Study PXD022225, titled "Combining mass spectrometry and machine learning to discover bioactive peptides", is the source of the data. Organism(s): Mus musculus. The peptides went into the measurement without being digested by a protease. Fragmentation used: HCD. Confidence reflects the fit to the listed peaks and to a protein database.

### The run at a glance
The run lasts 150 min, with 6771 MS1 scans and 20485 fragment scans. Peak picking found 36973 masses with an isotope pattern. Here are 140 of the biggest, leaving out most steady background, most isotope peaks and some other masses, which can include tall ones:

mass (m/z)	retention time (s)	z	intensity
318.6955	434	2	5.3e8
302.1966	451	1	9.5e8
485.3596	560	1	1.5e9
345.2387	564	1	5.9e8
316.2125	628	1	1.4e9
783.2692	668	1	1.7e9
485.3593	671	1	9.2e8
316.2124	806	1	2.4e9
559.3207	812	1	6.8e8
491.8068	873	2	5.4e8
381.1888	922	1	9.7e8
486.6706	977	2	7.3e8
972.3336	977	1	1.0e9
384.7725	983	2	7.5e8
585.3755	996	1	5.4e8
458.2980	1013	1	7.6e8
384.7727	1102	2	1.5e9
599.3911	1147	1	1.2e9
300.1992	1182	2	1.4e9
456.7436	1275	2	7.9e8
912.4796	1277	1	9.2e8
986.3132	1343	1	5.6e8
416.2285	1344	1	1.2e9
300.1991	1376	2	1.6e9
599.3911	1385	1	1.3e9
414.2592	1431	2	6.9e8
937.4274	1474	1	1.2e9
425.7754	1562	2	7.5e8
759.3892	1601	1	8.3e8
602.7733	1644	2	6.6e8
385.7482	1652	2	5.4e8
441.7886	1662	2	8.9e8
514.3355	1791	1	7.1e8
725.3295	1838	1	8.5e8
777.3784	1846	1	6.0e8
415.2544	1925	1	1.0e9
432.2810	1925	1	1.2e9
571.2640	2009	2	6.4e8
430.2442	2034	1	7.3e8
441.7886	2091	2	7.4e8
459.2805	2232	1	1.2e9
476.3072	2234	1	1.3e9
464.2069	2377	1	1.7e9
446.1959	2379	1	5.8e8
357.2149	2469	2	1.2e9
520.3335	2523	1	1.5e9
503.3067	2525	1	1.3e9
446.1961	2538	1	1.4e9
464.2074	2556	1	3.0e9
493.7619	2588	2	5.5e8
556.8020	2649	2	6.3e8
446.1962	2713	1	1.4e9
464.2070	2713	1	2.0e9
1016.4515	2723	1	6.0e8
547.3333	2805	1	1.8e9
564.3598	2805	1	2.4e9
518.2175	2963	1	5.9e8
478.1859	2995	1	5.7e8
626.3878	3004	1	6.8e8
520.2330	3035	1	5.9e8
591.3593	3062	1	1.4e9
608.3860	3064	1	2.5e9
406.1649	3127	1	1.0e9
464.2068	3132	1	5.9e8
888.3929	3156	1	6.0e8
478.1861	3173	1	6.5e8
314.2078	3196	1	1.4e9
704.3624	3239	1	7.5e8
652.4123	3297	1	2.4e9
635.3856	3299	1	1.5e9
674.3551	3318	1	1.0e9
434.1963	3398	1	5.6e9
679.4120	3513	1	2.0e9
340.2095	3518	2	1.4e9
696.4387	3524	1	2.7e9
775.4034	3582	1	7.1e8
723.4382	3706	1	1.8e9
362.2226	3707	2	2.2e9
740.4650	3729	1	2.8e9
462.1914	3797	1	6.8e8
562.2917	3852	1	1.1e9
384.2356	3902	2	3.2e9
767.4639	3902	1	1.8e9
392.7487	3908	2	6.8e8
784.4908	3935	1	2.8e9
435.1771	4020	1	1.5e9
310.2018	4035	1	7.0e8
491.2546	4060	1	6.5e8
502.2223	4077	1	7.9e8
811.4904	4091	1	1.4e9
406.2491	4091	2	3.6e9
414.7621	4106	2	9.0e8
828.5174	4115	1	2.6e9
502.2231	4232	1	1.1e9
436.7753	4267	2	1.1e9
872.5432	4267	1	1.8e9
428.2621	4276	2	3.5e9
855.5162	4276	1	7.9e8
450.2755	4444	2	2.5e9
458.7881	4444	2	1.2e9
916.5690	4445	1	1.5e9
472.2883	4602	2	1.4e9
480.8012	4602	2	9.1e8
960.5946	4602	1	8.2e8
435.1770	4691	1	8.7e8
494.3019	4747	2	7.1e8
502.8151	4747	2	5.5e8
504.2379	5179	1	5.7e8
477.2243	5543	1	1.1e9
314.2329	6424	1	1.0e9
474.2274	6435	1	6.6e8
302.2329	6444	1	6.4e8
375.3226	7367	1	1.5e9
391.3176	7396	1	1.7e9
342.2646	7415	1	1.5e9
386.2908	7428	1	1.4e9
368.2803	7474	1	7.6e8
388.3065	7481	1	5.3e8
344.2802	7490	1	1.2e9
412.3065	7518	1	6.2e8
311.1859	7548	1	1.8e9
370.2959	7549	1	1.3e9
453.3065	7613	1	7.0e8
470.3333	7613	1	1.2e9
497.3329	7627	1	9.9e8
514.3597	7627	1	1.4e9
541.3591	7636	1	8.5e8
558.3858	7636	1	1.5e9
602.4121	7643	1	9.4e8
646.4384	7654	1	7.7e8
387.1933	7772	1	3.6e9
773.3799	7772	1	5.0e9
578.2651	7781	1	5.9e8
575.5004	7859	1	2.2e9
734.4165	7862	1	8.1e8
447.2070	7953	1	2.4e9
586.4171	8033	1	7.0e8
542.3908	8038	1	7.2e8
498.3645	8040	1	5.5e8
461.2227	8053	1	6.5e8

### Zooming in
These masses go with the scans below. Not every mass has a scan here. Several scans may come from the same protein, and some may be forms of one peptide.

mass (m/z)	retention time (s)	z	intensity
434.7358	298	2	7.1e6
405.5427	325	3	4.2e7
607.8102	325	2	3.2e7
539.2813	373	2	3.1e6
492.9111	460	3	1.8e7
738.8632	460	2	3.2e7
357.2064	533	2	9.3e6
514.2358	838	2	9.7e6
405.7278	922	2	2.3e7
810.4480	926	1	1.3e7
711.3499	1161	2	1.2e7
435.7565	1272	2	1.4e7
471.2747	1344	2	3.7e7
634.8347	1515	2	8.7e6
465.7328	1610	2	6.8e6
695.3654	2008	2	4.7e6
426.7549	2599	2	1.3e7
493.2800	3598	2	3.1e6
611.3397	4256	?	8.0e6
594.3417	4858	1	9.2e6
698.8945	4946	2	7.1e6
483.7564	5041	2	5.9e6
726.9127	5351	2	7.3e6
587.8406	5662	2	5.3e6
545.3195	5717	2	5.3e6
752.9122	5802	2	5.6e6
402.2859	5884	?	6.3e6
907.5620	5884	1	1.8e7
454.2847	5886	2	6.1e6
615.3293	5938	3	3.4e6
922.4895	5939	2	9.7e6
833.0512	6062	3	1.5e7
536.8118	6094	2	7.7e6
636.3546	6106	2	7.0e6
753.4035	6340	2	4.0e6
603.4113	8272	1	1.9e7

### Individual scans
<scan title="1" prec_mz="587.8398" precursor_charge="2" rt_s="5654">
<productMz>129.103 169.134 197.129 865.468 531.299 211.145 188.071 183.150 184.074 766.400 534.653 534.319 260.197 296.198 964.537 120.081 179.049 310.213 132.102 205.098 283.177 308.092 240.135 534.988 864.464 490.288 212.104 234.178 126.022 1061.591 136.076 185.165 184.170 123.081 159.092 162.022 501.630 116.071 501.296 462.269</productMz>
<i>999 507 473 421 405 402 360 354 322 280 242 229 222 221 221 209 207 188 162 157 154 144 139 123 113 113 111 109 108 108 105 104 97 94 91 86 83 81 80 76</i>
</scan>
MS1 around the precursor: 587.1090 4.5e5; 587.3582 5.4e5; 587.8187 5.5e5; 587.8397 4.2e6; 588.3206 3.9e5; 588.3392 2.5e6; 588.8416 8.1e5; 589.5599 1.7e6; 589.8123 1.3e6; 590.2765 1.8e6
Annotated peaks: y1+ +L (132.102) | y2+ +K (260.197) | y4+ +TE (490.288) | y6+ +FE (766.400) | y7+ +V (865.468) | y8+ +V (964.537) | y9+ +P (1061.591) | y9++ (531.299) | b2+ +LP (211.145) | b3+ +V (310.213) | a2+ (183.150) | int. PVV (296.198) | imm(F) (120.081)
Ranked matches:
* LPVVFETEKL (0.99)

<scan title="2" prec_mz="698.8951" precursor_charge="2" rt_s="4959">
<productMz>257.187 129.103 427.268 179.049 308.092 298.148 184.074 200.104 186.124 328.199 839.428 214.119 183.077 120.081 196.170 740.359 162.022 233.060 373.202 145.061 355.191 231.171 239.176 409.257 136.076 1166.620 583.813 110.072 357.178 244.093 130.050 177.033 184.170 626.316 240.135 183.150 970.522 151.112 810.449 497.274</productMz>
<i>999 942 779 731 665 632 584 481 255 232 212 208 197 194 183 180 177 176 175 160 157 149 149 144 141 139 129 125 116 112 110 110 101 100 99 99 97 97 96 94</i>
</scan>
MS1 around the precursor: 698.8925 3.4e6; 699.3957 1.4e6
Annotated peaks: y2+ +VL (231.171) | y9+ (970.522) | b2+ +AQ (200.104) | b3+ +K (328.199) | b4+ +V (427.268) | b8+ (810.449) | b11+ +LEN (1166.620) | b11++ (583.813) | b2-NH3+ (183.077) | b4-H2O+ (409.257) | int. NLE (357.178) | int. PTANL (497.274) | int. PTANLE (626.316)
Ranked matches:
* AQKVPTANLENVL (0.90)

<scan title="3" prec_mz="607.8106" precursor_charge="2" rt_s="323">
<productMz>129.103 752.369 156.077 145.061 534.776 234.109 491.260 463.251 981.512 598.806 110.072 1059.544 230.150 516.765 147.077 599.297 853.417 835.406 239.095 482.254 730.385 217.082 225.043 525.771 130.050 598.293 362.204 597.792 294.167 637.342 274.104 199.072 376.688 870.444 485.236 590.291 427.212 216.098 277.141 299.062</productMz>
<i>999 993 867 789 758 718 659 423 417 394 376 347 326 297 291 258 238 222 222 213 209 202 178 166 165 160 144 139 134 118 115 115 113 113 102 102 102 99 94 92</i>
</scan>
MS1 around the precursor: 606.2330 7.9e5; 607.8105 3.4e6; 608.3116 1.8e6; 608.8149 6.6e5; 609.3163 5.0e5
Annotated peaks: y1+ +Q (147.077) | y2+ +S (234.109) | y3+ +K (362.204) | y4+ +T (463.251) | b2+ +HR (294.167) | b5+ +ETL (637.342) | b6+ +D (752.369) | b6++ (376.688) | b7+ +T (853.417) | b7++ (427.212) | b8+ +K (981.512) | b8++ (491.260) | b9++ +S (534.776) | y1-NH3+ (130.050) | y2-H2O+ (216.098) | y2-NH3+ (217.082) | y9-H2O+ (1059.544) | b2-NH3+ (277.141) | b7-H2O+ (835.406) | b8-H2O++ (482.254) | b9-H2O++ (525.771) | parent-H2O++ (598.806) | parent-NH3++ (599.297) | int. TK (230.150) | imm(H) (110.072)
Ranked matches:
* HRETLDTKSQ (0.99)

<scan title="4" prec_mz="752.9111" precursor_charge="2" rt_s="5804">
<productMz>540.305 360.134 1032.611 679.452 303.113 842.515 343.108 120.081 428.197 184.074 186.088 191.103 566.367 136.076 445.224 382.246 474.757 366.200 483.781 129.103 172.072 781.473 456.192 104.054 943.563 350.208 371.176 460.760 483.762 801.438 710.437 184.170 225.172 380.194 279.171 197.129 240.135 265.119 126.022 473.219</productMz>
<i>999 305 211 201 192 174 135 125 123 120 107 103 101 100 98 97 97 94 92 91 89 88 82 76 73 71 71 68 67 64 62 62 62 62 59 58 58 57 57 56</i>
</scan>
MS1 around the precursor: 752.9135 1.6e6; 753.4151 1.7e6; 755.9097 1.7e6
Annotated peaks: y2+ +TA (191.103) | y10+ (1032.611) | b2+ +NG (172.072) | b3+ +M (303.113) | b4+ +G (360.134) | b5+ +I (473.219) | b4-NH3+ (343.108) | b5-NH3+ (456.192) | a5+ (445.224) | int. PVGK (382.246) | int. PVGKLA (566.367) | imm(M) (104.054) | imm(Y) (136.076)
Ranked matches:
* NGMGIPVGKLALYTA (0.90)

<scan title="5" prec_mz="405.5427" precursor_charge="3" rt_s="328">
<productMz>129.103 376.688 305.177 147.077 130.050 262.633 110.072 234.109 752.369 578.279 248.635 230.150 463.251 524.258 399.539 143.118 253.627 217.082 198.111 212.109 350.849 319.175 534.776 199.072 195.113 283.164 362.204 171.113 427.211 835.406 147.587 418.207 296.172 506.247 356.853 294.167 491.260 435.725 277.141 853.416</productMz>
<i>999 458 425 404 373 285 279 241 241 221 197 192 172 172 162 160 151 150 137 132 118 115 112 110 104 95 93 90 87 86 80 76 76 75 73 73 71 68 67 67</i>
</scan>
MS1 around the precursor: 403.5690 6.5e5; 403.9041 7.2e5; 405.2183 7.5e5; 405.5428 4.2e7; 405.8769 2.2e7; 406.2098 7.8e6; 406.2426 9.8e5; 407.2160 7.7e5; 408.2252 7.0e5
The same neutral mass as scan 3, in a different charge state and at about the same time. Shared peaks include that scan's b7+, b7++, b8++, b9++, y1+, y2+, y3+ and y4+.
Annotated peaks: y1+ +Q (147.077) | y2+ +S (234.109) | y3+ +K (362.204) | y4+ +T (463.251) | y5+ +D (578.279) | b2+ +HR (294.167) | b2++ (147.587) | b3++ +E (212.109) | b4+ +T (524.258) | b4++ (262.633) | b5++ +L (319.175) | b6+ +D (752.369) | b6++ (376.688) | b7+ +T (853.416) | b7++ (427.211) | b8++ +K (491.260) | b9++ +S (534.776) | y1-NH3+ (130.050) | y2-NH3+ (217.082) | b2-NH3+ (277.141) | b4-H2O+ (506.247) | b4-H2O++ (253.627) | b7-H2O+ (835.406) | b7-H2O++ (418.207) | parent-H2O+++ (399.539) | int. TK (230.150) | imm(H) (110.072)
Ranked matches:
* HRETLDTKSQ (0.99)

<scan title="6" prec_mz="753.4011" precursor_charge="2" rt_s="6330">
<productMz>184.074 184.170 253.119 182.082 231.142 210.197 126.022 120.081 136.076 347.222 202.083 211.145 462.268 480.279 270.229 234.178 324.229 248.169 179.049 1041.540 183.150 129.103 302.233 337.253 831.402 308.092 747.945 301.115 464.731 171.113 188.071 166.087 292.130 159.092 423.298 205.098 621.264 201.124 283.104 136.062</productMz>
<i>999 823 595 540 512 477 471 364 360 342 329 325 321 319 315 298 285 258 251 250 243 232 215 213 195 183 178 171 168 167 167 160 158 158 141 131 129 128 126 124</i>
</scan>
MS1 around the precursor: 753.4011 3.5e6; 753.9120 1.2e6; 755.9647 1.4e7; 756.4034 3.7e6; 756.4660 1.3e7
Annotated peaks: y1+ +Y (182.082) | y2+ +A (253.119) | b2+ +SN (202.083) | b6+ (621.264) | b8+ +PL (831.402) | b10+ +PL (1041.540) | b2-H2O+ (184.074) | int. LPL (324.229) | int. PLLV (423.298) | imm(Y) (136.076)
Ranked matches:
* SNYGQAPLPLLVAY (0.90)

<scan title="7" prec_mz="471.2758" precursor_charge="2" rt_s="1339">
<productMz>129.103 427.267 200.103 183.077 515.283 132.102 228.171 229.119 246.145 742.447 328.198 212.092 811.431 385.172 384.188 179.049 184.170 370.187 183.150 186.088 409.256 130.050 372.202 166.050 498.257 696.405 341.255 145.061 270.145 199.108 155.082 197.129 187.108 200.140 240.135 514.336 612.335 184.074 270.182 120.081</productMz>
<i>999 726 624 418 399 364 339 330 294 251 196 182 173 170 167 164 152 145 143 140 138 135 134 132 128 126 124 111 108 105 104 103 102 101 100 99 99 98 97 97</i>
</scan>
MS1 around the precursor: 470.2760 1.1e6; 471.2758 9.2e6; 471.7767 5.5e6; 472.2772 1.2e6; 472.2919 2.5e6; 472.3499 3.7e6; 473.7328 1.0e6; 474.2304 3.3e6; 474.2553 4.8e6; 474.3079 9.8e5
Compared with scan 2, the neutral mass is about 455.24 Da lighter. Shared peaks include scan 2's b2+, b3+ and b4+. Moved by the same mass: that scan's y9+ to 515.283 (y5+ here).
Annotated peaks: y1+ +L (132.102) | y2+ +N (246.145) | y5+ +PTA (515.283) | y7+ +KV (742.447) | b2+ +AQ (200.103) | b3+ +K (328.198) | b4+ +V (427.267) | b7+ +PTA (696.405) | y2-NH3+ (229.119) | y5-NH3+ (498.257) | b2-NH3+ (183.077) | b4-H2O+ (409.256) | int. AN (186.088) | int. VP (197.129) | int. PT (199.108) | int. KV (228.171) | int. PTA (270.145) | int. PTAN (384.188)
Ranked matches:
* AQKVPTANL (0.99)

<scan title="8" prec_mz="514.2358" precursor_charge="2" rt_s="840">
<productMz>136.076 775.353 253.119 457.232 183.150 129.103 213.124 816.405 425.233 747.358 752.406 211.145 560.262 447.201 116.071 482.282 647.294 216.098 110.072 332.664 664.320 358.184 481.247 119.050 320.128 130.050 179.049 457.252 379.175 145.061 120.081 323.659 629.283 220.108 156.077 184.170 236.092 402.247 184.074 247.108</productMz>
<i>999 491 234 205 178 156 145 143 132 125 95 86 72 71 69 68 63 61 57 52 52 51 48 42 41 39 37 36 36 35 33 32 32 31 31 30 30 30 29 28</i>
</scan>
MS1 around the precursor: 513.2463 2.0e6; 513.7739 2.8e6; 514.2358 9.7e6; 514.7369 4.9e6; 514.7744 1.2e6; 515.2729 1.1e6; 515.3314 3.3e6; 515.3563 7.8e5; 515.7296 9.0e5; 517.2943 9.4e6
Annotated peaks: y2+ +YA (253.119) | b3+ +SNR (358.184) | b4+ +V (457.252) | b5+ +C (560.262) | b6+ +S (647.294) | b7+ +Q (775.353) | b2-H2O+ (184.074) | b6-H2O+ (629.283) | b7-H2O++ (379.175) | a7+ (747.358) | int. SQ (216.098) | imm(Y) (136.076)
Ranked matches:
* SNRVCSQYA (0.99)

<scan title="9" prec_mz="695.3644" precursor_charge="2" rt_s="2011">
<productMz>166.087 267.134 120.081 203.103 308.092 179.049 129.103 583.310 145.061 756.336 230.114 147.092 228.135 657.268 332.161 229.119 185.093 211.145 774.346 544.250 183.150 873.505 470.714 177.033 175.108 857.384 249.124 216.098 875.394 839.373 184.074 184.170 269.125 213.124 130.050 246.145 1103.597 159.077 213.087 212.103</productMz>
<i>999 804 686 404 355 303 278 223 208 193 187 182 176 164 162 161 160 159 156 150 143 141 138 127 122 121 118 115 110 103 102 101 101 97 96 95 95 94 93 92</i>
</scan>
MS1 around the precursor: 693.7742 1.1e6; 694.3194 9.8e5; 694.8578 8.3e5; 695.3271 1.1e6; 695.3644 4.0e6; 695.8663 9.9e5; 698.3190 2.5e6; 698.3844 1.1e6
Annotated peaks: y2+ +QV (246.145) | y8+ (873.505) | y10+ +TE (1103.597) | b2+ +AS (159.077) | y2-H2O+ (228.135) | y2-NH3+ (229.119) | b3-H2O+ (269.125)
Ranked matches:
* ASQTEGELKVTQV (0.90)

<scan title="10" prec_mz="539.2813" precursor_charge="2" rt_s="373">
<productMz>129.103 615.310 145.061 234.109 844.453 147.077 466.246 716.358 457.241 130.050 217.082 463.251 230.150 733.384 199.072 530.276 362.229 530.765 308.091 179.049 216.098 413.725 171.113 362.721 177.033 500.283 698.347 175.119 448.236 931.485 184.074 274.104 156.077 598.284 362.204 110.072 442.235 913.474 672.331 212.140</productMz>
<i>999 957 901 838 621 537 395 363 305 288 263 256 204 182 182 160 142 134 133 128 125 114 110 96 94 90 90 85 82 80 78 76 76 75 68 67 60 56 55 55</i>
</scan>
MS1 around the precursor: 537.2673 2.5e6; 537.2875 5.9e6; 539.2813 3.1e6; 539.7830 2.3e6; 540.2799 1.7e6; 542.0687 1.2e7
Against scan 5, the neutral mass is about 137.06 Da lighter. The peaks in common include scan 5's y1+, y2+, y3+ and y4+. Moved by the same mass, divided by the ion's charge: scan 5's b6+ to 615.310 (b5+ here), b7+ to 716.358 (b6+ here), b9++ to 466.246 (b8++ here).
Annotated peaks: y1+ +Q (147.077) | y2+ +S (234.109) | y3+ +K (362.204) | y4+ +T (463.251) | b4+ (500.283) | b5+ +D (615.310) | b6+ +T (716.358) | b7+ +K (844.453) | b8+ +S (931.485) | b8++ (466.246) | y1-NH3+ (130.050) | y2-H2O+ (216.098) | y2-NH3+ (217.082) | b5-NH3+ (598.284) | b6-H2O+ (698.347) | b7-H2O++ (413.725) | b8-H2O+ (913.474) | b8-H2O++ (457.241) | parent-H2O++ (530.276) | parent-NH3++ (530.765) | int. TK-H2O (212.140) | int. TK (230.150)
Ranked matches:
* RETLDTKSQ (0.99)

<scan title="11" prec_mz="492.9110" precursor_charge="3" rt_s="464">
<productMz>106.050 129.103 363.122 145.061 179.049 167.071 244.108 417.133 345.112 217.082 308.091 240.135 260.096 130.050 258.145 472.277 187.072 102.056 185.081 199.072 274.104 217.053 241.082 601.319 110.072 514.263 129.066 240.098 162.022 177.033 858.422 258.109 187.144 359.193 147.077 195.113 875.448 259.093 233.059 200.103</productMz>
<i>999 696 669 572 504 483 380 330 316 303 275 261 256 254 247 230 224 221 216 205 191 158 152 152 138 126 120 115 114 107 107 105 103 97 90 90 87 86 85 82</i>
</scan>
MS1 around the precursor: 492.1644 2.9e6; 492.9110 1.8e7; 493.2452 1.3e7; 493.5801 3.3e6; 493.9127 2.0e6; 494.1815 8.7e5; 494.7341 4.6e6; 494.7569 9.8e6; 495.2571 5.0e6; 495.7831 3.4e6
Annotated peaks: y1+ +S (106.050) | b2+ +KE (258.145) | b3+ +T (359.193) | b4+ +I (472.277) | b5+ +E (601.319) | b7+ +QE (858.422) | y2-H2O+ (217.082) | y3-H2O+ (274.104) | b2-H2O+ (240.135) | int. AGE-H2O (240.098) | int. AGE (258.109) | int. QEKQ (514.263) | imm(E) (102.056)
Ranked matches:
* KETIEQEKQAGES (0.99)

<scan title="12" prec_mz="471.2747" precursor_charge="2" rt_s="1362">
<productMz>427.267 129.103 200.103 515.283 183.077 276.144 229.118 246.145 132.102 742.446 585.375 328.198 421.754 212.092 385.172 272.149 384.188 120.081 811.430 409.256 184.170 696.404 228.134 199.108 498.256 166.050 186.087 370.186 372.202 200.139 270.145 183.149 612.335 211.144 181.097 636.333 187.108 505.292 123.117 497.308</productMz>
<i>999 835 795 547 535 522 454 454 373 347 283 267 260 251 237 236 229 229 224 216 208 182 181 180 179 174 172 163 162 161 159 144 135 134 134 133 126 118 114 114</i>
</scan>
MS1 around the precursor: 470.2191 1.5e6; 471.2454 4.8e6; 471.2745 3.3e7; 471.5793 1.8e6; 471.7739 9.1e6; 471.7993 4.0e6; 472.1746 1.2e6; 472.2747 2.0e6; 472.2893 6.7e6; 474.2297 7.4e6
Same precursor as scan 7 and at about the same time. Shared peaks include scan 7's b2+, b3+, b4+, b7+, y1+, y2+, y5+ and y7+.
Annotated peaks: y1+ +L (132.102) | y2+ +N (246.145) | y5+ +PTA (515.283) | y7+ +KV (742.446) | b2+ +AQ (200.103) | b3+ +K (328.198) | b4+ +V (427.267) | b7+ +PTA (696.404) | y2-H2O+ (228.134) | y2-NH3+ (229.118) | y5-NH3+ (498.256) | b2-NH3+ (183.077) | b4-H2O+ (409.256) | int. PT-H2O (181.097) | int. AN (186.087) | int. PT (199.108) | int. PTA (270.145) | int. PTAN (384.188)
Ranked matches:
* AQKVPTANL (0.99)

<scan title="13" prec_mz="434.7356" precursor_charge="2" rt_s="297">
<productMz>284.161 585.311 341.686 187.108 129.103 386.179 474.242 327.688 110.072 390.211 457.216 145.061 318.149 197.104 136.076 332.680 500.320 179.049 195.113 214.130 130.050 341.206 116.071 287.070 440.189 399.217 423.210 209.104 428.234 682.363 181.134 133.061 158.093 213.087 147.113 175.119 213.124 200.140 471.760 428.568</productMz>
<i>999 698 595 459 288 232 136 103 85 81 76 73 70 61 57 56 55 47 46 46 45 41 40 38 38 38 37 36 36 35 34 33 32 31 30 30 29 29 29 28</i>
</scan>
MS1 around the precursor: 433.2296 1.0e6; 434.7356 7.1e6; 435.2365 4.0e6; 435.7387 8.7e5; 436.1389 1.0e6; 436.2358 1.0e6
Annotated peaks: y2+ +PA (187.108) | y3+ +P (284.161) | b2+ +GR (214.130) | b4+ +GD (386.179) | b5+ +A (457.216) | b6+ +K (585.311) | b7+ +P (682.363) | b7++ (341.686) | b8++ +P (390.211) | b2-NH3+ (197.104) | b5-NH3+ (440.189) | b7-H2O++ (332.680) | int. PP (195.113) | int. AK (200.140)
Ranked matches:
* GRGDAKPPA (0.95)

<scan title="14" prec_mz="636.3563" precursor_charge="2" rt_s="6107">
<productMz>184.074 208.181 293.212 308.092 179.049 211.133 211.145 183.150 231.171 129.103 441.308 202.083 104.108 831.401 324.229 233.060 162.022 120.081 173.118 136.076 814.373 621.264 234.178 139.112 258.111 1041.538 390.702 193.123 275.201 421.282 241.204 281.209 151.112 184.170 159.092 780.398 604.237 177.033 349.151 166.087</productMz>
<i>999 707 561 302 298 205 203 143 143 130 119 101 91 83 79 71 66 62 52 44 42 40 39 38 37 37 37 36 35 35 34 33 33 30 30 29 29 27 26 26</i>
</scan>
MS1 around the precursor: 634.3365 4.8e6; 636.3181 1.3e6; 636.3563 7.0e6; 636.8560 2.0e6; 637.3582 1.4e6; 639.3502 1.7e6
Relative to scan 6, the neutral mass is about 234.09 Da lighter. The peaks in common include that scan's b2+, b6+, b8+ and b10+.
Annotated peaks: y2+ +LV (231.171) | y4+ +PL (441.308) | b2+ +SN (202.083) | b6+ (621.264) | b8+ +PL (831.401) | b10+ +PL (1041.538) | b2-H2O+ (184.074) | b6-NH3+ (604.237) | b8-NH3+ (814.373) | int. LPL (324.229) | int. YGQ (349.151) | int. PLPL (421.282) | imm(Y) (136.076)
Ranked matches:
* SNYGQAPLPLLV (0.90)

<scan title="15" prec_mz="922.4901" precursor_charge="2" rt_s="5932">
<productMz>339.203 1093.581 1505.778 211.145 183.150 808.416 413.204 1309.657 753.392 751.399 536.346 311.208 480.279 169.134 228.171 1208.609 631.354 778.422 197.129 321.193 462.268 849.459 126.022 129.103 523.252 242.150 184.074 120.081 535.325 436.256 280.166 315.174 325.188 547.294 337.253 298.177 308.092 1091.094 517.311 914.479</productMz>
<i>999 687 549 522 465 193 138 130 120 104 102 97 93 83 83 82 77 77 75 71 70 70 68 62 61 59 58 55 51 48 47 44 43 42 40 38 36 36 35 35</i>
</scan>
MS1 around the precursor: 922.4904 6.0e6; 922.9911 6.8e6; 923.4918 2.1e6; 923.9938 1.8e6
Annotated peaks: y4+ (517.311) | y5+ +N (631.354) | y6+ +F (778.422) | y7+ +A (849.459) | y9+ +PF (1093.581) | y9++ (547.294) | y10+ +D (1208.609) | y11+ +T (1309.657) | y13+ +PV (1505.778) | y13++ (753.392) | b2+ +PL (211.145) | b3+ +Q (339.203) | b4+ +P (436.256) | b5+ +V (535.325) | b7+ +TD (751.399) | y14-H2O++ (808.416) | b3-H2O+ (321.193) | a2+ (183.150) | a3+ (311.208) | int. PV-CO (169.134) | int. PV (197.129) | int. LQ (242.150) | int. PVT-H2O (280.166) | int. PVT (298.177) | int. QPV (325.188) | int. PVTD (413.204) | imm(F) (120.081)
Ranked matches:
* PLQPVTDPFAFNRQTL (0.99)

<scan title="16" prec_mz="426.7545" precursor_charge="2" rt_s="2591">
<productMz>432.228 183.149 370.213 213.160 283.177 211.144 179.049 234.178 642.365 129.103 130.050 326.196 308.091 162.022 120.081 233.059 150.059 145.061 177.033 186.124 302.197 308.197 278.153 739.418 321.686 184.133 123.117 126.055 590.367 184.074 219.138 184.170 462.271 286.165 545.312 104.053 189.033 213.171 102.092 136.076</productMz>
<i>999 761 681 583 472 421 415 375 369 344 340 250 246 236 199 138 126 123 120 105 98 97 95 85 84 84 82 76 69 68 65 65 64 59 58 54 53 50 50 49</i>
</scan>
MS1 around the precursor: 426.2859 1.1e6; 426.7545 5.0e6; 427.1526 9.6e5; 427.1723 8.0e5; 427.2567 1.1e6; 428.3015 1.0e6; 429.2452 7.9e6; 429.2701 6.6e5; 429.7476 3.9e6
Annotated peaks: y1+ +M (150.059) | y2+ +K (278.153) | y4+ +PG (432.228) | y5+ +L (545.312) | y6+ +P (642.365) | y6++ (321.686) | y7+ +P (739.418) | y7++ (370.213) | b2+ +LP (211.144) | b3+ +P (308.197) | a2+ (183.149) | int. GK (186.124) | int. PGK (283.177) | int. PPLPG (462.271) | int. PPLPGK (590.367) | imm(M) (104.053)
Ranked matches:
* LPPLPGKM (0.99)

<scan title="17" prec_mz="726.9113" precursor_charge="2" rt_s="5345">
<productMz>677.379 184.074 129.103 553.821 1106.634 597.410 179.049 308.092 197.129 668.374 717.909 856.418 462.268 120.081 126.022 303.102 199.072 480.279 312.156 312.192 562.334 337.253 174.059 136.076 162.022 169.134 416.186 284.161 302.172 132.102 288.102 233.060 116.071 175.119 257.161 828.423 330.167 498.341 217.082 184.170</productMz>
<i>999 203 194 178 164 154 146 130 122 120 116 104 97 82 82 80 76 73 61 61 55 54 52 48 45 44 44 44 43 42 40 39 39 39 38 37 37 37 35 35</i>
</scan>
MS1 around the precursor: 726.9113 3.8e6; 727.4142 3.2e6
Annotated peaks: y5+ (597.410) | y10++ (562.334) | b2+ +(ac)-SS (217.082) | b3+ +L (330.167) | b8+ (856.418) | b12++ (668.374) | y2-NH3+ (257.161) | y10-NH3+ (1106.634) | y10-NH3++ (553.821) | b2-H2O+ (199.072) | b3-H2O+ (312.156) | a3+ (302.172) | a8+ (828.423) | parent-H2O++ (717.909)
Ranked matches:
* (ac)-SSLPGSREPLLRV (0.90)

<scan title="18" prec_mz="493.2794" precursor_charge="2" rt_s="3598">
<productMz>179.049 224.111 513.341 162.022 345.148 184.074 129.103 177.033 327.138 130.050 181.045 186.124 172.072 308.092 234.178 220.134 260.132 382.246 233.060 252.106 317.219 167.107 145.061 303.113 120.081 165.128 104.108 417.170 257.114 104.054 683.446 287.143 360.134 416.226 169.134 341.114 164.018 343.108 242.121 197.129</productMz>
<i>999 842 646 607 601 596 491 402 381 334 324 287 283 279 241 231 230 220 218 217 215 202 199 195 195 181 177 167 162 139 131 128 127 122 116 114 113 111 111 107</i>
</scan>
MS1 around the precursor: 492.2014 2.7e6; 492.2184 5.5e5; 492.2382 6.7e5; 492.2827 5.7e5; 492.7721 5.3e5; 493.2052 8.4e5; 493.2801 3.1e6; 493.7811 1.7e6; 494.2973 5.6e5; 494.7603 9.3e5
Relative to scan 4, the neutral mass is about 519.26 Da lighter. The peaks in common include scan 4's b2+, b3+ and b4+. Moved by the same mass: scan 4's y10+ to 513.341 (y5+ here).
Annotated peaks: y3+ +GKL (317.219) | y5+ +PV (513.341) | y7+ +GI (683.446) | b2+ +NG (172.072) | b3+ +M (303.113) | b4+ +G (360.134) | b4-NH3+ (343.108) | imm(M) (104.054)
Ranked matches:
* NGMGIPVGKL (0.99)

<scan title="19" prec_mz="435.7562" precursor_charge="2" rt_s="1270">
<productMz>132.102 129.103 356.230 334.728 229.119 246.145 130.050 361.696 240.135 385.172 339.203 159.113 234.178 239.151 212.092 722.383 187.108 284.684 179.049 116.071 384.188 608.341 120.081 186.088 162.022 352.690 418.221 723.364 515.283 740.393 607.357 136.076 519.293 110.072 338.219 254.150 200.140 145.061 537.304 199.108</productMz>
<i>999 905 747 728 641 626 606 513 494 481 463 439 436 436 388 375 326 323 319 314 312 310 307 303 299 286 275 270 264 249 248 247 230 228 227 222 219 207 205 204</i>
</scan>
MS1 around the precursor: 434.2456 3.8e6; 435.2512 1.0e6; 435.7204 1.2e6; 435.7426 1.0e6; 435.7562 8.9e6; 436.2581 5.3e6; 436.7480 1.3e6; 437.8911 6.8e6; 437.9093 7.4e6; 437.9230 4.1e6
Compared with scan 12, the neutral mass is about 71.04 Da lighter. The peaks in common include that scan's y1+, y2+ and y5+. Shifted by that mass: scan 12's b4+ to 356.230 (b3+ here).
Annotated peaks: y1+ +L (132.102) | y2+ +N (246.145) | y5+ +PTA (515.283) | b3+ +QKV (356.230) | y2-NH3+ (229.119) | b2-H2O+ (239.151) | b2-NH3+ (240.135) | b3-H2O+ (338.219) | b3-NH3+ (339.203) | b5-NH3+ (537.304) | b6-H2O+ (607.357) | b6-NH3+ (608.341) | b7-NH3+ (722.383) | b7-NH3++ (361.696) | int. AN (186.088) | int. PT (199.108) | int. PTAN (384.188)
Ranked matches:
* QKVPTANL (0.99)

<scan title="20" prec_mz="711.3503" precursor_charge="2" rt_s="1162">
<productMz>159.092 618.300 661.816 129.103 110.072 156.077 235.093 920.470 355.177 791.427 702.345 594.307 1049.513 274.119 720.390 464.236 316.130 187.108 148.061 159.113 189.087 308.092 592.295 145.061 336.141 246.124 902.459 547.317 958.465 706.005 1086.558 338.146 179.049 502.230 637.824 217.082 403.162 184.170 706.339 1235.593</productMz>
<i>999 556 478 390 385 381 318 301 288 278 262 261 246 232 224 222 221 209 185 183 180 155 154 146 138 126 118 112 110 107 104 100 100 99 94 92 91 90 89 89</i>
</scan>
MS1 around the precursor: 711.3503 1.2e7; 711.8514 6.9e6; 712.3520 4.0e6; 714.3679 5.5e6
Annotated peaks: y1+ +E (148.061) | y2+ +S (235.093) | y3+ +T (336.141) | y4+ +K (464.236) | y5+ +Q (592.295) | y6+ +K (720.390) | y7+ +A (791.427) | y8+ +E (920.470) | y9+ +E (1049.513) | y10+ +W (1235.593) | y10++ (618.300) | y11++ +S (661.816) | b2+ +VS (187.108) | b4+ +WE (502.230) | b8+ (958.465) | b9+ +K (1086.558) | b10++ +T (594.307) | b11++ +S (637.824) | y2-H2O+ (217.082) | y8-H2O+ (902.459) | b3-H2O+ (355.177) | a2+ (159.113) | parent-H2O++ (702.345) | int. TS (189.087) | int. SW-CO (246.124) | int. SW (274.119) | int. WE (316.130) | int. SWE (403.162) | imm(W) (159.092)
Ranked matches:
* VSWEEAKQKTSE (0.99)

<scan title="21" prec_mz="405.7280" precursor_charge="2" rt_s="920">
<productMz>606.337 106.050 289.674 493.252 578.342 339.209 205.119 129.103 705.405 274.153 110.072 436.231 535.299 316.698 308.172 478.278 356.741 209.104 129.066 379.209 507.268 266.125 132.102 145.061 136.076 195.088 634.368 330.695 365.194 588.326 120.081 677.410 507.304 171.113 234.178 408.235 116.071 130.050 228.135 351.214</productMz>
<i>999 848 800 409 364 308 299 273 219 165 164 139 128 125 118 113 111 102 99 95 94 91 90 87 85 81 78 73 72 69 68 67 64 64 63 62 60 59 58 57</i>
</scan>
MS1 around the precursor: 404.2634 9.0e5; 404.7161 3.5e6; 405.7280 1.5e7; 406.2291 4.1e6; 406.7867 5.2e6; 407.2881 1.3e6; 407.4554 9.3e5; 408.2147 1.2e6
Annotated peaks: y1+ +S (106.050) | y2+ +V (205.119) | b2+ +AG (129.066) | b3+ +V (228.135) | b5+ +AH (436.231) | b6+ +G (493.252) | b7+ +I (606.337) | b8+ +V (705.405) | b7-H2O+ (588.326) | a5+ (408.235) | a7+ (578.342) | a8+ (677.410) | int. VA (171.113) | int. HG (195.088) | int. AH (209.104) | int. AHG (266.125) | int. VAH (308.172) | int. GVAH (365.194) | int. AHGI (379.209) | imm(H) (110.072)
Ranked matches:
* AGVAHGIVS (0.98)

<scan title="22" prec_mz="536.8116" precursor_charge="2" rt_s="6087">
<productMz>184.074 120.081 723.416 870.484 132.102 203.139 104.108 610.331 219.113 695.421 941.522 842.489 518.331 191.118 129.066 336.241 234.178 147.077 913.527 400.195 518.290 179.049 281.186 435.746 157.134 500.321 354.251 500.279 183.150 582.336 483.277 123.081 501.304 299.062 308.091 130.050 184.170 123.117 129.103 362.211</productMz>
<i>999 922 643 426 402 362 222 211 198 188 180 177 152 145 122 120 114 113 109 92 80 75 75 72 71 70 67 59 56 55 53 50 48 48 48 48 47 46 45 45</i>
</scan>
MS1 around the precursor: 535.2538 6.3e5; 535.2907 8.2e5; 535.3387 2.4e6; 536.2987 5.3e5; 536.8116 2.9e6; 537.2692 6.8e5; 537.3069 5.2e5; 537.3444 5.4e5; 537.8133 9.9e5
Annotated peaks: y1+ +L (132.102) | y2+ +A (203.139) | b3+ +NER (400.195) | b5+ +PI (610.331) | b6+ +I (723.416) | b6++ (362.211) | b7+ +F (870.484) | b7++ (435.746) | b8+ +A (941.522) | a5+ (582.336) | a6+ (695.421) | a7+ (842.489) | a8+ (913.527) | int. FA-CO (191.118) | int. FA (219.113) | imm(F) (120.081)
Ranked matches:
* NERPIIFAL (0.99)

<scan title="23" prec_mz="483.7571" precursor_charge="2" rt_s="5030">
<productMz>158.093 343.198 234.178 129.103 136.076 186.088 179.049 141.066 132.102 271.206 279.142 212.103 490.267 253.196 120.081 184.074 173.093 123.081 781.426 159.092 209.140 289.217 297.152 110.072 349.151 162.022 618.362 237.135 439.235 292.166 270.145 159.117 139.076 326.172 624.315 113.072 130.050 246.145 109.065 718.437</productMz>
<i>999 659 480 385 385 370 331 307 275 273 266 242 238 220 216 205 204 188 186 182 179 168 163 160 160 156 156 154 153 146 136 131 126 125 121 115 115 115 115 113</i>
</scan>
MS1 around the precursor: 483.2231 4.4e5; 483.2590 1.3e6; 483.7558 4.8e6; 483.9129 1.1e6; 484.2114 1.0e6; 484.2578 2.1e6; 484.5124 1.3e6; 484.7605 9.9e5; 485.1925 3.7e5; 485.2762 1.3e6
Annotated peaks: y1+ +L (132.102) | y2+ +N (246.145) | y3+ +P (343.198) | y4+ +F (490.267) | y5+ +K (618.362) | y6+ +Y (781.426) | b2+ +NA (186.088) | b3+ +Y (349.151) | b5+ +KF (624.315) | y3-NH3+ (326.172) | a2+ (158.093) | int. PN (212.103) | int. YK (292.166) | int. YKF (439.235) | imm(F) (120.081) | imm(Y) (136.076)
Ranked matches:
* NAYKFPNL (0.99)

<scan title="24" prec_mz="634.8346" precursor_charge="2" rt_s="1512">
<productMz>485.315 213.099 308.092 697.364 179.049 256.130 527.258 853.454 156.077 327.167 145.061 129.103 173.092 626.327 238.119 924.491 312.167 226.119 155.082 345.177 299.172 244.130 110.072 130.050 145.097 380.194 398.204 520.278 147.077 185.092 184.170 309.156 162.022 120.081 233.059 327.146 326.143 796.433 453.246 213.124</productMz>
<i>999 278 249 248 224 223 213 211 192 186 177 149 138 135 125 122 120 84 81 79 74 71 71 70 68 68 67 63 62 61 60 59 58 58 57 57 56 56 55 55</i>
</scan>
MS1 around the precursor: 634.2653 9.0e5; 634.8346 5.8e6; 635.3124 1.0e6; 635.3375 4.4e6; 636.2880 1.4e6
Annotated peaks: y1+ +H (156.077) | y2+ +G (213.099) | y3+ +V (312.167) | y6+ +GSA (527.258) | y7+ +V (626.327) | y8+ +A (697.364) | y9+ +V (796.433) | y10+ +G (853.454) | y11+ +A (924.491) | b2+ +AT (173.092) | b4+ +TA (345.177) | b2-H2O+ (155.082) | b3-H2O+ (256.130) | b4-H2O+ (327.167) | b5-H2O+ (398.204) | a2+ (145.097) | int. GS (145.061) | int. TAA-H2O (226.119) | int. TAA (244.130) | int. AAGV (299.172) | imm(H) (110.072)
Ranked matches:
* ATTAAGVAVGSAVGH (0.98)

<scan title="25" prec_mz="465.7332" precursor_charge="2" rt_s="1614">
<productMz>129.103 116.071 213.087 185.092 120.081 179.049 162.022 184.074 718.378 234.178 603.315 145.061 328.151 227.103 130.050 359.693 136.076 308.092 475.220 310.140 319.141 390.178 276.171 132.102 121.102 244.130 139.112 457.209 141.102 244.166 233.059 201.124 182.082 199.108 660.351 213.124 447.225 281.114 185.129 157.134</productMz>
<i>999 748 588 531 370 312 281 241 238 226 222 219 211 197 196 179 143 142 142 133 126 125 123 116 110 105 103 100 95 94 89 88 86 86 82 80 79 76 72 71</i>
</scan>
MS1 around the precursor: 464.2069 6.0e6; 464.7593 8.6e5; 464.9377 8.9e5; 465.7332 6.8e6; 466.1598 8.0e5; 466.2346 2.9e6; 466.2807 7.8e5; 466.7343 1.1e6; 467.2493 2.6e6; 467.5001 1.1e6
Annotated peaks: y1+ +P (116.071) | y2+ +K (244.166) | y6+ (718.378) | y6++ (359.693) | b2+ +PD (213.087) | b3+ +P (310.140) | y5-H2O+ (603.315) | a2+ (185.092) | int. PET (328.151) | int. PETF (475.220) | imm(F) (120.081)
Ranked matches:
* PDPETFKP (0.98)

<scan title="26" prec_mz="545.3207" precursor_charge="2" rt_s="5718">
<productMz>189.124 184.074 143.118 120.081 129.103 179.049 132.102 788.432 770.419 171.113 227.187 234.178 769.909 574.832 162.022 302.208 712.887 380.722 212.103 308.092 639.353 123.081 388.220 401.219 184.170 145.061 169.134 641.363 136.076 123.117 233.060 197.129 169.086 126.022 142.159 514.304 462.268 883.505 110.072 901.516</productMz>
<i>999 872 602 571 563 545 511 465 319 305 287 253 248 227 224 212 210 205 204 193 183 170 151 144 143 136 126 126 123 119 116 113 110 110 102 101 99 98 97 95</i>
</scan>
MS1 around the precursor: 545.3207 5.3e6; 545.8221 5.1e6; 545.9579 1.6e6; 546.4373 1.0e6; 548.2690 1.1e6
Annotated peaks: y1+ +L (132.102) | y2+ +G (189.124) | y3+ +I (302.208) | b4+ (388.220) | b7+ +PVG (641.363) | b8+ +F (788.432) | b9+ +I (901.516) | y2-H2O+ (171.113) | b8-H2O+ (770.419) | b9-H2O+ (883.505) | int. PVGF (401.219) | int. PVGFI (514.304) | imm(F) (120.081)
Ranked matches:
* ASKTPVGFIGL (0.99)

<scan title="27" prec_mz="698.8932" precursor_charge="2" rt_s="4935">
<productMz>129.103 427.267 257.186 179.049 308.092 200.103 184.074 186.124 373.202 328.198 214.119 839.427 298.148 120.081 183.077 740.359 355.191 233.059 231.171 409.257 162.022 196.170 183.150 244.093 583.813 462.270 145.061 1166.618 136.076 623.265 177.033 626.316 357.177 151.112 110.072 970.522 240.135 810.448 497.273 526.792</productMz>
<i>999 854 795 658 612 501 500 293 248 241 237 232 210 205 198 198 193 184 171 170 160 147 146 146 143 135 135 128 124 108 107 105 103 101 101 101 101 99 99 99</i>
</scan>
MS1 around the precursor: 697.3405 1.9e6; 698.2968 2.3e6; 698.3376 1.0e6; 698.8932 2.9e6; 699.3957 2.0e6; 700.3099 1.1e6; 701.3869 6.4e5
Same precursor as scan 2 and at about the same time. Shared peaks include that scan's b2+, b3+, b4+, b8+, b11+, b11++, y2+ and y9+.
Annotated peaks: y2+ +VL (231.171) | y9+ (970.522) | b2+ +AQ (200.103) | b3+ +K (328.198) | b4+ +V (427.267) | b8+ (810.448) | b9++ +L (462.270) | b10++ +E (526.792) | b11+ +N (1166.618) | b11++ (583.813) | b2-NH3+ (183.077) | b4-H2O+ (409.257) | int. NLE (357.177) | int. PTANL (497.273) | int. PTANLE (626.316)
Ranked matches:
* AQKVPTANLENVL (0.99)

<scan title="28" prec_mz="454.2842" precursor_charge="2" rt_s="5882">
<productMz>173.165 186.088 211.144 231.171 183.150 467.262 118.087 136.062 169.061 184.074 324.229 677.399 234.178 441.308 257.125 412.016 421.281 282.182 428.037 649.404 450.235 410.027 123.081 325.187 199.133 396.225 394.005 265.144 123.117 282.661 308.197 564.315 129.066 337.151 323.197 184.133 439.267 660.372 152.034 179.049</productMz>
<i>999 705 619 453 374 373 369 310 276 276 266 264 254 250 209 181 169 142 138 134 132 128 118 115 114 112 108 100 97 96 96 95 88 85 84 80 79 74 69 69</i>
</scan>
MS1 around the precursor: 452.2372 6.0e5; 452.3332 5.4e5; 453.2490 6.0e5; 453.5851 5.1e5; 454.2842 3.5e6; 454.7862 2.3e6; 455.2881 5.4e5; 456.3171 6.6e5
Relative to scan 14, this peptide measures about 364.14 Da lighter. Shared peaks include scan 14's y2+ and y4+. Shifted by that mass: that scan's b6+ to 257.125 (b3+ here), b8+ to 467.262 (b5+ here), b10+ to 677.399 (b7+ here).
Annotated peaks: y1+ +V (118.087) | y2+ +L (231.171) | y4+ +PL (441.308) | b2+ +GQ (186.088) | b3+ +A (257.125) | b5+ +PL (467.262) | b6+ +P (564.315) | b7+ +L (677.399) | b2-NH3+ (169.061) | b4-NH3+ (337.151) | b5-NH3+ (450.235) | b7-NH3+ (660.372) | a5+ (439.267) | a7+ (649.404) | int. APL (282.182) | int. PLP (308.197) | int. LPL (324.229) | int. PLPL (421.281)
Ranked matches:
* GQAPLPLLV (0.98)

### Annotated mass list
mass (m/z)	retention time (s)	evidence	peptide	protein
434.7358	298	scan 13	GRGDAKPPA	Mcpt4
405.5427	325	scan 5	HRETLDTKSQ	Hsd3b2 (or a close relative)
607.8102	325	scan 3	HRETLDTKSQ	Hsd3b2 (or a close relative)
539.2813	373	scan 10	RETLDTKSQ	Hsd3b2 (or a close relative)
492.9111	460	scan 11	KETIEQEKQAGES	Tmsb4x
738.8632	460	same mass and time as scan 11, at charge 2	KETIEQEKQAGES	Tmsb4x
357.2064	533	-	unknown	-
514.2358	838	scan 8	SNRVCSQYA	Gc
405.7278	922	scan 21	AGVAHGIVS	Mcpt4 (or a close relative)
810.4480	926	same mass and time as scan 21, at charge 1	AGVAHGIVS	Mcpt4 (or a close relative)
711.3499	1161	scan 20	VSWEEAKQKTSE	Hsd3b2 (or a close relative)
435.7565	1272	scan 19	QKVPTANL	Gc
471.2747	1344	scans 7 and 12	AQKVPTANL	Gc
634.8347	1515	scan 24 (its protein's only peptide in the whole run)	ATTAAGVAVGSAVGH	Chchd2 (rests on one peptide)
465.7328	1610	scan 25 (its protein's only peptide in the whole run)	PDPETFKP	Cyp2e1 (rests on one peptide)
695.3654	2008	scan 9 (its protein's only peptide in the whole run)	ASQTEGELKVTQV	Bola3 (rests on one peptide)
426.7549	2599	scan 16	LPPLPGKM	Tomm22
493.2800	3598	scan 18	NGMGIPVGKL	Me1
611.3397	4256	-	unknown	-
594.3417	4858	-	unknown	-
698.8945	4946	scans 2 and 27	AQKVPTANLENVL	Gc
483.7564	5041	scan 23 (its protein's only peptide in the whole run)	NAYKFPNL	Aox1 (rests on one peptide)
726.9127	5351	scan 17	(ac)-SSLPGSREPLLRV	Acy3
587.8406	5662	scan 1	LPVVFETEKL	Tomm22
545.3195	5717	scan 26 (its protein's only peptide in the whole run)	ASKTPVGFIGL	Hibadh (rests on one peptide)
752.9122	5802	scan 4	NGMGIPVGKLALYTA	Me1
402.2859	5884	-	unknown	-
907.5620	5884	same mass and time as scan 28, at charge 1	GQAPLPLLV	Gc
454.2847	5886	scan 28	GQAPLPLLV	Gc
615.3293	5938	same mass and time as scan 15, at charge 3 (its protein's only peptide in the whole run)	PLQPVTDPFAFNRQTL	Sec16a (rests on one peptide)
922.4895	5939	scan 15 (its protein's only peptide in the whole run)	PLQPVTDPFAFNRQTL	Sec16a (rests on one peptide)
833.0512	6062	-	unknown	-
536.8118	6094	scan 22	NERPIIFAL	Me1 (or a close relative)
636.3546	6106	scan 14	SNYGQAPLPLLV	Gc
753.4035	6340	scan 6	SNYGQAPLPLLVAY	Gc
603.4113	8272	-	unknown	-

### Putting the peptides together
- Scans 1 and 16: 2 peptides of Mitochondrial import receptor subunit TOM22 homolog (Tomm22, Q9CPQ3). These scans cover residues 97-106 and 135-142 of its 142 residues.
- Scans 2, 6, 7, 8, 12, 14, 19, 27 and 28: 7 peptides of Vitamin D-binding protein (Gc, P21614). These scans cover residues 165-178, 216-224 and 240-252 of its 476 residues.
- Scans 3, 5, 10 and 20: 3 peptides of 3 beta-hydroxysteroid dehydrogenase/Delta 5-->4-isomerase type 2 (Hsd3b2, P26149). These scans cover residues 344-355 and 364-373 of its 373 residues. Each could also come from a close relative.
- Scans 4, 18 and 22: 3 peptides of NADP-dependent malic enzyme (Me1, P06801). These scans cover residues 165-179 and 398-406 of its 572 residues. 1 of the peptides could also come from a close relative.
- Scans 13 and 21: 2 peptides of Mast cell protease 4 (Mcpt4, P21812). These scans cover residues 209-217 and 219-227 of its 246 residues. 1 of the peptides could also come from a close relative.